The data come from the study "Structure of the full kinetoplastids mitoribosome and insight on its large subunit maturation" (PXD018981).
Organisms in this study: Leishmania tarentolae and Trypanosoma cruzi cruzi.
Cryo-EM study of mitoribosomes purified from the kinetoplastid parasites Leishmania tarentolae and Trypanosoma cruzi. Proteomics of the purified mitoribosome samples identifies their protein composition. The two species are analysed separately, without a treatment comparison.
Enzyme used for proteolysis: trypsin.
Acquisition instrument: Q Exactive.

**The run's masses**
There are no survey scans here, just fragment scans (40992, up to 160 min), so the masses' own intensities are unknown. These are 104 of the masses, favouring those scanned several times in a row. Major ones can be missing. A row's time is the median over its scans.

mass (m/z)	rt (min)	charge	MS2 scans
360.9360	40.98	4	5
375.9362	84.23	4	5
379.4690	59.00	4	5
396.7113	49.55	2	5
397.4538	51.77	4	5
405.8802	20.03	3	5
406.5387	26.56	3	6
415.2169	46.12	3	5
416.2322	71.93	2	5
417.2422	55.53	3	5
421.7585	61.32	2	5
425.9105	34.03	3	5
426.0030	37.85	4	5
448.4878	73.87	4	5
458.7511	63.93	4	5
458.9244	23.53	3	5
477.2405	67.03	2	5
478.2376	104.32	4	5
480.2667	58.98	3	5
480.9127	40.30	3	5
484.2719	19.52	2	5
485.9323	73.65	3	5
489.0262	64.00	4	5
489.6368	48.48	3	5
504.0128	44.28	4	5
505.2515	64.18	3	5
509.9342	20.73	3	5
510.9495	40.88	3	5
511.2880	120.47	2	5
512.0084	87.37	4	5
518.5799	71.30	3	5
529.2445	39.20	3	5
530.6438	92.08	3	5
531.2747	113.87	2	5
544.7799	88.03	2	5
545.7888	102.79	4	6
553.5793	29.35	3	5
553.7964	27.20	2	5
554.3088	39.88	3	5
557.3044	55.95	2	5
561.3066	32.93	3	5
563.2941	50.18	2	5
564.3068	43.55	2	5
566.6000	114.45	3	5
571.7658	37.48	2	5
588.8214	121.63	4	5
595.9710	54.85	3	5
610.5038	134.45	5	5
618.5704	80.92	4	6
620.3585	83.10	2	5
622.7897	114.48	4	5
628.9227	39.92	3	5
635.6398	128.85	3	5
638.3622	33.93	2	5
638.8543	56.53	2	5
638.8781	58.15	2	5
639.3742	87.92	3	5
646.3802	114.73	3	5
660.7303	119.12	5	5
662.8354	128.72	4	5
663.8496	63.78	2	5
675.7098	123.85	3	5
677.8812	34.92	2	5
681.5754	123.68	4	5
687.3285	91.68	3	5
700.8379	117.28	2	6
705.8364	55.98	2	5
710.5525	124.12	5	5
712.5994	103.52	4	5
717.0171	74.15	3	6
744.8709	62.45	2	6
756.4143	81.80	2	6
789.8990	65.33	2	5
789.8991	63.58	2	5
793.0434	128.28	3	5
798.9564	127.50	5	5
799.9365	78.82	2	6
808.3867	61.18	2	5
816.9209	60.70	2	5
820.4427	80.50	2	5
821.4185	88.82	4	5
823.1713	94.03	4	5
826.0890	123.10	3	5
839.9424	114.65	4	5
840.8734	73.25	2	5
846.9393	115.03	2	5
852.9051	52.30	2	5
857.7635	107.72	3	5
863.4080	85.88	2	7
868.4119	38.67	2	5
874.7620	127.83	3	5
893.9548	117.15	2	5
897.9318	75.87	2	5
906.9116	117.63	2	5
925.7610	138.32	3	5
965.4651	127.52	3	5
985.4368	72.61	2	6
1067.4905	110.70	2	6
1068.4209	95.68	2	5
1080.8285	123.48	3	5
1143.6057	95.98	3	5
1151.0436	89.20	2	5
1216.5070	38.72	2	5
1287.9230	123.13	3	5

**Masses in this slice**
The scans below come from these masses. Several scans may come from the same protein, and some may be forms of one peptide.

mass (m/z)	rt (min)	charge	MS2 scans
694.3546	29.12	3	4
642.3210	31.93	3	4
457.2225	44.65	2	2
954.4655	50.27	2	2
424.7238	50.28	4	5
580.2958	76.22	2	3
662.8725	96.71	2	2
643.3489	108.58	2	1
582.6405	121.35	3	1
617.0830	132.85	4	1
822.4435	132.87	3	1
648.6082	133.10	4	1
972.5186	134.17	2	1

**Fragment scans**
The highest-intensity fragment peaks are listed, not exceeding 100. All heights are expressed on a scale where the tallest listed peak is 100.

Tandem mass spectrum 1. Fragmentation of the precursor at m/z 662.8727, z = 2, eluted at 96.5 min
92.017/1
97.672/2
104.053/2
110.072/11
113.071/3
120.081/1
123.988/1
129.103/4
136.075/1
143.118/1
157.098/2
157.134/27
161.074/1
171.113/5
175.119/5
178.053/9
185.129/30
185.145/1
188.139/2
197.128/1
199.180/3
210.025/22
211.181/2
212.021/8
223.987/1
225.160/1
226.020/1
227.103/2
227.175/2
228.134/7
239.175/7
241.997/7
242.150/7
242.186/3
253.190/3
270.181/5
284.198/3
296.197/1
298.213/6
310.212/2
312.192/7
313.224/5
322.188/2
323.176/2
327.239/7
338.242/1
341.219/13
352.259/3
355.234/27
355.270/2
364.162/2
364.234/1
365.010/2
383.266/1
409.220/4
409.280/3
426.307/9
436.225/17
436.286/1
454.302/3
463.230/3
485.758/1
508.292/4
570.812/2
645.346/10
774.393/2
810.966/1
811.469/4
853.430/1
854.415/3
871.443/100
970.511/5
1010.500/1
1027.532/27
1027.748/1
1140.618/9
Annotated peaks:
mz,ion
110.072,immonium H
120.081,immonium F
129.103,internal-GV-CO
143.118,internal-IG-CO
157.098,internal-GV
157.134,a2
171.113,internal-IG
175.119,y1
185.129,b2
197.128,internal-VP
199.180,internal-LI-CO
227.103,internal-PE
227.175,internal-LI
270.181,internal-IGV
284.198,internal-LIG
298.213,b3
322.188,y2
327.239,a4
355.234,b4
364.162,internal-PEH
383.266,internal-LIGV
409.220,y3
426.307,a5
436.225,y7++
454.302,b5
463.230,internal-VPEH
485.758,y8++
508.292,y4
570.812,y10++
645.346,y5
774.393,y6
853.430,y7-H2O
854.415,y7-NH3
871.443,y7
970.511,y8
1010.500,y9-NH3
1027.532,y9
1140.618,y10
Peptide: ALIGVPEHVSFR
Conf.: 0.99

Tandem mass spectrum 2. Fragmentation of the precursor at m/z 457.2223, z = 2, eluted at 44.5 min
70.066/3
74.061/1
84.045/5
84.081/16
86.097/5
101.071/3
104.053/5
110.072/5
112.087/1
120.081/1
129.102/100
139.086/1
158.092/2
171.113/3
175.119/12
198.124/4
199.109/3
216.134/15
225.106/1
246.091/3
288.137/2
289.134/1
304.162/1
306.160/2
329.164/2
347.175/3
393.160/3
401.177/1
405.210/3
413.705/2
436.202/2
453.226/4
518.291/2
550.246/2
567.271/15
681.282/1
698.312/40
Annotated peaks:
mz,ion
84.081,immonium K-NH3
104.053,immonium M
112.087,immonium R-NH3
120.081,immonium F
158.092,y1-NH3
175.119,y1
198.124,b2-H2O
199.109,b2-NH3
216.134,b2
246.091,internal-MN
289.134,y2-NH3
306.160,y2
329.164,b3-H2O
347.175,b3
393.160,internal-MNF
413.705,y6++
436.202,y3-NH3
453.226,y3
550.246,y4-NH3
567.271,y4
681.282,y5-NH3
698.312,y5
Peptide: SKMNFMR
Conf.: 0.99

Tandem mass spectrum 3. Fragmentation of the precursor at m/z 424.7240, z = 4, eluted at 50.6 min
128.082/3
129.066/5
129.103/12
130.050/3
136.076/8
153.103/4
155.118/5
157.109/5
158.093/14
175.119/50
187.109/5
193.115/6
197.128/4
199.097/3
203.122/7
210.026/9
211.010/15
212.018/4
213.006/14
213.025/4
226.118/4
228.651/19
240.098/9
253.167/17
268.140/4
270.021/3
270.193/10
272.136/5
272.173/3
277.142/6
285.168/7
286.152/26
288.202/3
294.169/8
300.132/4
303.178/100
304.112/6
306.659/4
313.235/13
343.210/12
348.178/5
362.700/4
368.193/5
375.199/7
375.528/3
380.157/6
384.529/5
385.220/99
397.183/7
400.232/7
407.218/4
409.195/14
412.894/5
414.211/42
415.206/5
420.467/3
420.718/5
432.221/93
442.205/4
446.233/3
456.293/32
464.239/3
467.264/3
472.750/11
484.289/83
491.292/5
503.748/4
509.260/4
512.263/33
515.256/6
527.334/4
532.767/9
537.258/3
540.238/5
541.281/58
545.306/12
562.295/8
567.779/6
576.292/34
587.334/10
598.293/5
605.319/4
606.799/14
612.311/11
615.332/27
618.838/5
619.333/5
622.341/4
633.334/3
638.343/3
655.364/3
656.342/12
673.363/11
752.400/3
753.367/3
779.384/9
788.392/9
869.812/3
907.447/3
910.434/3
Annotated peaks:
mz,ion
157.109,y1-H2O
158.093,y1-NH3
175.119,y1
193.115,b3++
253.167,b2-NH3
270.193,b2
272.136,internal-RD
285.168,y2-H2O
286.152,y2-NH3
294.169,internal-HR
303.178,y2
368.193,b3-NH3
384.529,b9+++
385.220,b3
409.195,internal-HRD
414.211,y3-H2O
420.467,prec-NH3++++
420.718,prec-NH3++++ isotope
432.221,y3
446.233,b7-NH3++
456.293,a4
464.239,y7-NH3++
467.264,b4-NH3
472.750,y7++
484.289,b4
503.748,b8-NH3++
512.263,b8++
532.767,y8-NH3++
537.258,internal-HRDQ
540.238,internal-MHRD
541.281,y8++
545.306,y4
567.779,b9-NH3++
576.292,b9++
587.334,a5
606.799,y9++
615.332,b5
673.363,y5
788.392,y6
Peptide: LRDVMHRDQIEQR
Conf.: 0.99

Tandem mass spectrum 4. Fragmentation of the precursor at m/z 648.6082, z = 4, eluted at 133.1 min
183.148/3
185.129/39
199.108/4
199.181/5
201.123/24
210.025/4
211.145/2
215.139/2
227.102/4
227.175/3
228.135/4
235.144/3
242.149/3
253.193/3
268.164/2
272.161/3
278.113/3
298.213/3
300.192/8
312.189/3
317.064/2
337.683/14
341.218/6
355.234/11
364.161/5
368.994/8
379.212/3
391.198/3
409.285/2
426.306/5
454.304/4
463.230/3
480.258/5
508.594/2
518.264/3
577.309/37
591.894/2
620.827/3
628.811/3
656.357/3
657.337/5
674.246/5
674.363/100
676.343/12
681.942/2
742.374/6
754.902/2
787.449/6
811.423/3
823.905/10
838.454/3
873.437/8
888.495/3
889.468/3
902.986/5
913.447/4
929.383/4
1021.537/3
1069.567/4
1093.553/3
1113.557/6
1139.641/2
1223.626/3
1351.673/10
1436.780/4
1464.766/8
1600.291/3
Relative to scan 1, the neutral mass is about 1266.67 Da heavier. The peaks in common include that scan's b2, b3, b4 and b5. Shifted by that mass, divided by the ion's charge: scan 1's y7++ to 1069.567 (y19++ here).
Annotated peaks:
mz,ion
183.148,internal-IP-CO
185.129,b2
199.108,internal-PT
199.181,internal-LI-CO
211.145,internal-IP
227.102,internal-PE
227.175,internal-LI
242.149,internal-QI
298.213,b3
337.683,y6++
355.234,b4
364.161,internal-PEH
379.212,y3
426.306,a5
454.304,b5
463.230,y4-NH3
480.258,y4
577.309,y5
656.357,y6-H2O
657.337,y6-NH3
674.363,y6
787.449,y7
838.454,y15++
902.986,b17++
1069.567,y19++
Peptide: ALIGVPEHVSFRDLAAQIPPTFGR
Conf.: 0.90

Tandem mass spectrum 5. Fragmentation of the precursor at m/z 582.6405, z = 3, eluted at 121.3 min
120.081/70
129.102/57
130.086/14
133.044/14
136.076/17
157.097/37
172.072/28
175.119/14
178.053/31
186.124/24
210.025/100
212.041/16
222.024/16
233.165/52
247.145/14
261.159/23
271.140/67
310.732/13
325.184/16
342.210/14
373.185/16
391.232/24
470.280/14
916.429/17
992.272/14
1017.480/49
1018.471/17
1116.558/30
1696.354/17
Annotated peaks:
mz,ion
120.081,immonium F
129.102,a2
130.086,y1-NH3
133.044,immonium C(cam)
157.097,b2
172.072,internal-GN
233.165,internal-FI-CO
247.145,internal-VF
261.159,internal-FI
271.140,b3
391.232,y3
916.429,y7
1017.480,y8
1116.558,y9
Peptide: VGNVFIVTC[Carbamidomethyl]IDHPFK
Conf.: 0.90

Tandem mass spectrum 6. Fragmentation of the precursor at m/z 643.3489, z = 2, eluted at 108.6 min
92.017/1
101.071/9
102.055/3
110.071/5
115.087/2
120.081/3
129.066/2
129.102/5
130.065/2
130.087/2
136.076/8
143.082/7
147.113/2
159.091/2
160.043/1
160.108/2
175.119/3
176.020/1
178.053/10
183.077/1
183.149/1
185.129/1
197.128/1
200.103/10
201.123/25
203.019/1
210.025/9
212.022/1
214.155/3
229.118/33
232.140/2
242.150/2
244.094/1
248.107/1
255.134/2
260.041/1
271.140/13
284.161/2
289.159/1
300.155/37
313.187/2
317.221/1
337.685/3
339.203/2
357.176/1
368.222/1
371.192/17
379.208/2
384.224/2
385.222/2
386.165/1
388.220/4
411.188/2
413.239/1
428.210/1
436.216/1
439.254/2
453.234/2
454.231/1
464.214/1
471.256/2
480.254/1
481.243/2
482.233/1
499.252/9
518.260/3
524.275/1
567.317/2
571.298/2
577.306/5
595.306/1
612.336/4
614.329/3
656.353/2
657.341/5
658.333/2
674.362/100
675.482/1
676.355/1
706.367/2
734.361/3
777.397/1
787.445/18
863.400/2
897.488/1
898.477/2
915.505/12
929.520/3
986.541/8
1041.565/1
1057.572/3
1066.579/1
Against scan 4, the neutral mass is about 1305.72 Da lighter. Recurring here: scan 4's y3, y4, y5, y6, y6++ and y7.
Annotated peaks:
mz,ion
101.071,immonium Q
115.087,internal-AA-CO
120.081,immonium F
143.082,internal-AA
175.119,y1
185.129,internal-LA
200.103,internal-AQ
201.123,a2
214.155,internal-QI-CO
229.118,b2
232.140,y2
242.150,internal-QI
271.140,internal-AAQ
300.155,b3
313.187,internal-AQI
337.685,y6++
339.203,internal-QIP
371.192,b4
379.208,y3
384.224,internal-LAAQ
385.222,y7-H2O++
471.256,a5
480.254,y4
481.243,b5-H2O
499.252,b5
577.306,y5
595.306,b6-NH3
612.336,b6
656.353,y6-H2O
657.341,y6-NH3
674.362,y6
787.445,y7
897.488,y8-H2O
898.477,y8-NH3
915.505,y8
986.541,y9
1057.572,y10
Peptide: DLAAQIPPTFGR
Conf.: 0.99

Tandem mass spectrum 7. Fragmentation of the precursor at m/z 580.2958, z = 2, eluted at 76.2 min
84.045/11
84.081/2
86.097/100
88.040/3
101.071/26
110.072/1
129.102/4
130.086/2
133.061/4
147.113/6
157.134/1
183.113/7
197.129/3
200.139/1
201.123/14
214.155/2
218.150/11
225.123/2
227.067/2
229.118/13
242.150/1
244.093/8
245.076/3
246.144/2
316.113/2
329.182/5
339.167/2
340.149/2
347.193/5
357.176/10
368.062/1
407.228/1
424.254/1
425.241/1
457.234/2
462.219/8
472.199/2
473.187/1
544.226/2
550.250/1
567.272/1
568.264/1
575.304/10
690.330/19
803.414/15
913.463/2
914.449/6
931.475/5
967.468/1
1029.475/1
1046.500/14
Annotated peaks:
mz,ion
84.045,immonium E-H2O
84.081,immonium K-NH3
86.097,immonium L/I
88.040,immonium D
101.071,immonium Q
129.102,y1-H2O
130.086,y1-NH3
147.113,y1
200.139,y2-H2O
201.123,a2
214.155,internal-QL-CO
218.150,y2
227.067,internal-DE-H2O
229.118,b2
242.150,internal-QL
244.093,internal-DQ
245.076,internal-DE
316.113,internal-DEA
329.182,a3
339.167,b3-H2O
340.149,b3-NH3
347.193,y3
357.176,b3
457.234,y8-H2O++
462.219,y4
473.187,internal-DLDE
567.272,b5-H2O
568.264,b5-NH3
575.304,y5
690.330,y6
803.414,y7
913.463,y8-H2O
914.449,y8-NH3
931.475,y8
1029.475,y9-NH3
1046.500,y9
Peptide: IDQLDLDEAK
Conf.: 0.99

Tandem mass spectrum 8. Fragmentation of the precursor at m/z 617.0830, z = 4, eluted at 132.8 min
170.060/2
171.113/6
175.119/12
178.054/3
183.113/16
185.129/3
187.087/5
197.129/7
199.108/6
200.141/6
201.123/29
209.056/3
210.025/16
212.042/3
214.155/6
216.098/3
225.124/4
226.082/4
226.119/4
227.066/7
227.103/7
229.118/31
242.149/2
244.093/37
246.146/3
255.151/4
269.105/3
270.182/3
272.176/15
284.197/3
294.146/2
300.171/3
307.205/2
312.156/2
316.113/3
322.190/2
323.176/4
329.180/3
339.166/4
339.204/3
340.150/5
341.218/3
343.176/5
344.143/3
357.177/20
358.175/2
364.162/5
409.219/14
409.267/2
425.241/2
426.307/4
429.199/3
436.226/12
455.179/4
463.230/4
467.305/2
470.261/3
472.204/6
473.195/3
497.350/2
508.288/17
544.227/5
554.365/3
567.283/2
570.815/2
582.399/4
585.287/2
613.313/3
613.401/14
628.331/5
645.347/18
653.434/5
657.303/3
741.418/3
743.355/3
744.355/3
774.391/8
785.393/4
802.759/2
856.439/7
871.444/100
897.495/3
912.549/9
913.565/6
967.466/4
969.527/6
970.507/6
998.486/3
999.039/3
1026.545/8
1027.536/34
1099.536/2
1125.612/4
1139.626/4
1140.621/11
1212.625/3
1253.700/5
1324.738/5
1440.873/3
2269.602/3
Against scan 1, the neutral mass is about 1140.57 Da heavier. The peaks in common include that scan's y5, y6, y7, y7++, y8, y9, y10 and y10++.
Annotated peaks:
mz,ion
171.113,internal-IG
175.119,y1
185.129,internal-AL
197.129,internal-VP
199.108,internal-PE-CO
200.141,internal-AK
201.123,a2
214.155,internal-QL-CO
216.098,internal-DQ-CO
227.103,internal-PE
229.118,b2
242.149,internal-QL
244.093,internal-DQ
270.182,internal-IGV
284.197,internal-LIG
316.113,internal-DEA
322.190,y2
323.176,y5++
329.180,a3
339.166,b3-H2O
340.150,b3-NH3
344.143,internal-DLD
357.177,b3
364.162,internal-PEH
409.219,y3
426.307,internal-KALI
429.199,internal-LDEA
436.226,y7++
463.230,internal-VPEH
470.261,b4
472.204,internal-DQLD
508.288,y4
567.283,b5-H2O
570.815,y10++
585.287,b5
645.347,y5
774.391,y6
871.444,y7
970.507,y8
1027.536,y9
1140.621,y10
1212.625,b11
1253.700,y11
1324.738,y12
Peptide: IDQLDLDEAKALIGVPEHVSFR
Conf.: 0.99

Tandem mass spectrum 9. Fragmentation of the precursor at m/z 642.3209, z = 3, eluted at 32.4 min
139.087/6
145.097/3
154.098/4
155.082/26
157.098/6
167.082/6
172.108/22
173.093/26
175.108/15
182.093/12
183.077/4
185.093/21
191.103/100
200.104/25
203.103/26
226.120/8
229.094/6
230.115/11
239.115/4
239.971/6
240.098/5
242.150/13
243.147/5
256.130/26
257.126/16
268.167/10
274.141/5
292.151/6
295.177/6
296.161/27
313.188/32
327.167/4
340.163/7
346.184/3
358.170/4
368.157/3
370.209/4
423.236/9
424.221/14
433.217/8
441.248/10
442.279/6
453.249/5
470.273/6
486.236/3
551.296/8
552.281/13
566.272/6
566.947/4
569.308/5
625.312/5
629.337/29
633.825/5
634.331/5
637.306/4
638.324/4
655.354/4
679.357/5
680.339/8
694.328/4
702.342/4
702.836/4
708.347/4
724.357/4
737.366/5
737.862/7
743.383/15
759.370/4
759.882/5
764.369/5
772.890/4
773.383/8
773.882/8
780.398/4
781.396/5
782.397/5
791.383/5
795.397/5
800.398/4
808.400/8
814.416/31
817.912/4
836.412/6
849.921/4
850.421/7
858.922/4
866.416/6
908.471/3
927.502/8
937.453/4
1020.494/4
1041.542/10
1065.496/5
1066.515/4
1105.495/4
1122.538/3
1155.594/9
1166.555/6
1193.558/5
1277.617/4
Annotated peaks:
mz,ion
172.108,a2
173.093,y2-H2O
175.108,internal-TT-CO
182.093,b2-H2O
183.077,b2-NH3
185.093,internal-TT-H2O
191.103,y2
200.104,b2
203.103,internal-TT
230.115,internal-QT
242.150,internal-LQ
257.126,internal-QQ
274.141,y3-H2O
292.151,y3
295.177,b3-H2O
296.161,b3-NH3
313.188,b3
340.163,internal-QQT-H2O
358.170,internal-QQT
370.209,internal-LQQ
423.236,b4-H2O
424.221,b4-NH3
441.248,b4
551.296,b5-H2O
552.281,b5-NH3
569.308,b5
679.357,b6-H2O
680.339,b6-NH3
702.342,b13-NH3++
737.366,b14-H2O++
737.862,b14-NH3++
772.890,b15-H2O++
773.383,b15-NH3++
773.882,b15-NH3++ isotope
780.398,b7-H2O
808.400,b16-H2O++
858.922,b17-H2O++
Peptide: QALQQQTQKGHDGAAATTA
Conf.: 0.90
Apparently also in the isolation window: KNNIANPVSNGR [z=2] - b2 243.147, y3 346.184, y4 433.217, b4 470.273, y6 629.337, b6 655.354, y7 743.383, y8 814.416, y9 927.502, y10 1041.542, y11 1155.594

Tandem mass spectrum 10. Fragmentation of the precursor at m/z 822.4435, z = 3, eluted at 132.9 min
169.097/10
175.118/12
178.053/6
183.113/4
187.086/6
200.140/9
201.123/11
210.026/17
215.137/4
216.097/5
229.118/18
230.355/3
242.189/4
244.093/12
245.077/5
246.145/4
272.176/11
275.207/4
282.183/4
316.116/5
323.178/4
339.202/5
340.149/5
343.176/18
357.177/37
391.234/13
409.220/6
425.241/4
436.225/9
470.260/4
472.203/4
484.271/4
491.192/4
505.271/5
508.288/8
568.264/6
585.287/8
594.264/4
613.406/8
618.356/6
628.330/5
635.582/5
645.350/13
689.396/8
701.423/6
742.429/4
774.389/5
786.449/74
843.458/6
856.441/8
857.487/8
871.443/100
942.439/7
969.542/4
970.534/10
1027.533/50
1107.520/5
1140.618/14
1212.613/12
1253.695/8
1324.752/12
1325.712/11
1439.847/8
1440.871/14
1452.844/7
The same neutral mass as scan 8, at another charge and at about the same time. Shared peaks include scan 8's y5++, y6, y7, y7++, y9, y10, y11 and y12.
Annotated peaks:
mz,ion
175.118,y1
200.140,internal-AK
201.123,a2
216.097,internal-DQ-CO
229.118,b2
244.093,internal-DQ
245.077,internal-DE
316.116,internal-DEA
323.178,y5++
340.149,b3-NH3
357.177,b3
409.220,y3
436.225,y7++
470.260,b4
472.203,internal-DQLD
505.271,y9-H2O++
508.288,y4
568.264,b5-NH3
585.287,b5
618.356,y11-H2O++
628.330,y5-NH3
645.350,y5
774.389,y6
871.443,y7
942.439,b8
1027.533,y9
1140.618,y10
1212.613,b11
1253.695,y11
1324.752,y12
1325.712,b12
1452.844,y13
Peptide: IDQLDLDEAKALIGVPEHVSFR
Conf.: 0.99

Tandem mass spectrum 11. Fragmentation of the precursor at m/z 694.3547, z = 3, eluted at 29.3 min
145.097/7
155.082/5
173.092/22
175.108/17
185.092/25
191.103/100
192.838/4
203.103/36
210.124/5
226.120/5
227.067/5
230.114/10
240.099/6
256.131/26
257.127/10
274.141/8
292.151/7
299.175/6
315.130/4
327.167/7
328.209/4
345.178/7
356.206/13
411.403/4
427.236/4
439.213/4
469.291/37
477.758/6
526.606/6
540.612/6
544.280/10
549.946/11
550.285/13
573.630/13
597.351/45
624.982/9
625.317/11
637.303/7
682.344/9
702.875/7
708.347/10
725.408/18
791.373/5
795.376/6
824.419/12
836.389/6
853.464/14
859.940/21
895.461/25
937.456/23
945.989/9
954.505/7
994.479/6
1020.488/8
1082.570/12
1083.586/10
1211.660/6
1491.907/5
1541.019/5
Against scan 9, this peptide measures about 156.10 Da heavier. Recurring here: scan 9's y2 and y3. Moved by the same mass: that scan's b2 to 356.206 (b3 here), b3 to 469.291 (b4 here), b4 to 597.351 (b5 here), b5 to 725.408 (b6 here).
Annotated peaks:
mz,ion
173.092,y2-H2O
175.108,internal-TT-CO
185.092,internal-TT-H2O
191.103,y2
203.103,internal-TT
230.114,internal-QT
257.127,internal-QQ
274.141,y3-H2O
292.151,y3
299.175,b5++
315.130,internal-DGAA
328.209,a3
345.178,y4-H2O
356.206,b3
427.236,b7++
469.291,b4
477.758,b8++
544.280,y7-H2O
597.351,b5
702.875,b12++
725.408,b6
824.419,b15++
853.464,b7
859.940,b16++
895.461,b17++
937.456,b18-NH3++
945.989,b18++
954.505,b8
1082.570,b9
Peptide: RQALQQQTQKGHDGAAATTA
Conf.: 0.99

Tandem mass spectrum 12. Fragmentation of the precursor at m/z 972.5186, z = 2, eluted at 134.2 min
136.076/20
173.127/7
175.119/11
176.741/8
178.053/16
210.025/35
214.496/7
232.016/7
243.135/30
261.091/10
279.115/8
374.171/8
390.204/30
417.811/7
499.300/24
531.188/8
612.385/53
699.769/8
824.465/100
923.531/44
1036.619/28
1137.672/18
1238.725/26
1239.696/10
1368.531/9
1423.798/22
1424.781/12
Annotated peaks:
mz,ion
175.119,y1
243.135,b2
279.115,internal-FM
390.204,b3
499.300,y4
612.385,y5
824.465,y7
923.531,y8
1036.619,y9
1137.672,y10
1238.725,y11
1423.798,y13
Peptide: LEFMGQTTIVPDLPQVR
Conf.: 0.99

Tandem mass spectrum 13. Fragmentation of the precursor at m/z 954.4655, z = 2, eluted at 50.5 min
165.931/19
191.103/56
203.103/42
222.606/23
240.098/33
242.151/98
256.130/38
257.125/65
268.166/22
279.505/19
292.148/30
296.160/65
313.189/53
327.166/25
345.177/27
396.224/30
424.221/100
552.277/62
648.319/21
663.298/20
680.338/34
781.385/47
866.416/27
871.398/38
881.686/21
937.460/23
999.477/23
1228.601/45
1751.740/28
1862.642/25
Against scan 9, the neutral mass is about 17.02 Da lighter. Shared peaks include scan 9's y2 and y3. Moved by the same mass: scan 9's b3 to 296.160, b4 to 424.221, b5 to 552.277.
Annotated peaks:
mz,ion
191.103,y2
203.103,internal-TT
242.151,internal-LQ
257.125,internal-QQ
268.166,a3
292.148,y3
296.160,b3
313.189,internal-ALQ
345.177,y4-H2O
396.224,a4
424.221,b4
552.277,b5
680.338,b6
781.385,b7
871.398,y10
999.477,y11
1228.601,y13
Peptide: [Gln->pyro-Glu]-QALQQQTQKGHDGAAATTA
Conf.: 0.99

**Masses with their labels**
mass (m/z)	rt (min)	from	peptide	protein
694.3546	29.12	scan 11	RQALQQQTQKGHDGAAATTA	Ribosomal protein L30 ferredoxin-like fold domain-containing protein (A0A640K8G1)
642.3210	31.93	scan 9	QALQQQTQKGHDGAAATTA	Ribosomal protein L30 ferredoxin-like fold domain-containing protein (A0A640K8G1)
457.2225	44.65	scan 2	SKMNFMR	Ribosomal protein L30 ferredoxin-like fold domain-containing protein (A0A640K8G1)
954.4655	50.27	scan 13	[Gln->pyro-Glu]-QALQQQTQKGHDGAAATTA	Ribosomal protein L30 ferredoxin-like fold domain-containing protein (A0A640K8G1)
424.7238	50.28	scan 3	LRDVMHRDQIEQR	Ribosomal protein L30 ferredoxin-like fold domain-containing protein (A0A640K8G1)
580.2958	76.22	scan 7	IDQLDLDEAK	Ribosomal protein L30 ferredoxin-like fold domain-containing protein (A0A640K8G1)
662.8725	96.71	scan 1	ALIGVPEHVSFR	Ribosomal protein L30 ferredoxin-like fold domain-containing protein (A0A640K8G1)
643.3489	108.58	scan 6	DLAAQIPPTFGR	Ribosomal protein L30 ferredoxin-like fold domain-containing protein (A0A640K8G1)
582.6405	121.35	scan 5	VGNVFIVTC[Carbamidomethyl]IDHPFK	Ribosomal protein L30 ferredoxin-like fold domain-containing protein (A0A640K8G1)
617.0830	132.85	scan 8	IDQLDLDEAKALIGVPEHVSFR	Ribosomal protein L30 ferredoxin-like fold domain-containing protein (A0A640K8G1)
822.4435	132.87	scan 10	IDQLDLDEAKALIGVPEHVSFR	Ribosomal protein L30 ferredoxin-like fold domain-containing protein (A0A640K8G1)
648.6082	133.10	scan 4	ALIGVPEHVSFRDLAAQIPPTFGR	Ribosomal protein L30 ferredoxin-like fold domain-containing protein (A0A640K8G1)
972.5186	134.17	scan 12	LEFMGQTTIVPDLPQVR	Ribosomal protein L30 ferredoxin-like fold domain-containing protein (A0A640K8G1)

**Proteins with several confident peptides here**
- Scans 1, 2, 3, 4, 5, 6, 7, 8, 9, 10, 11, 12 and 13: 11 peptides of Ribosomal protein L30 ferredoxin-like fold domain-containing protein (LtaPh_0408300, A0A640K8G1). These scans cover residues 142-156, 170-186, 198-231, 242-248, 254-266 and 272-291 of its 291 residues.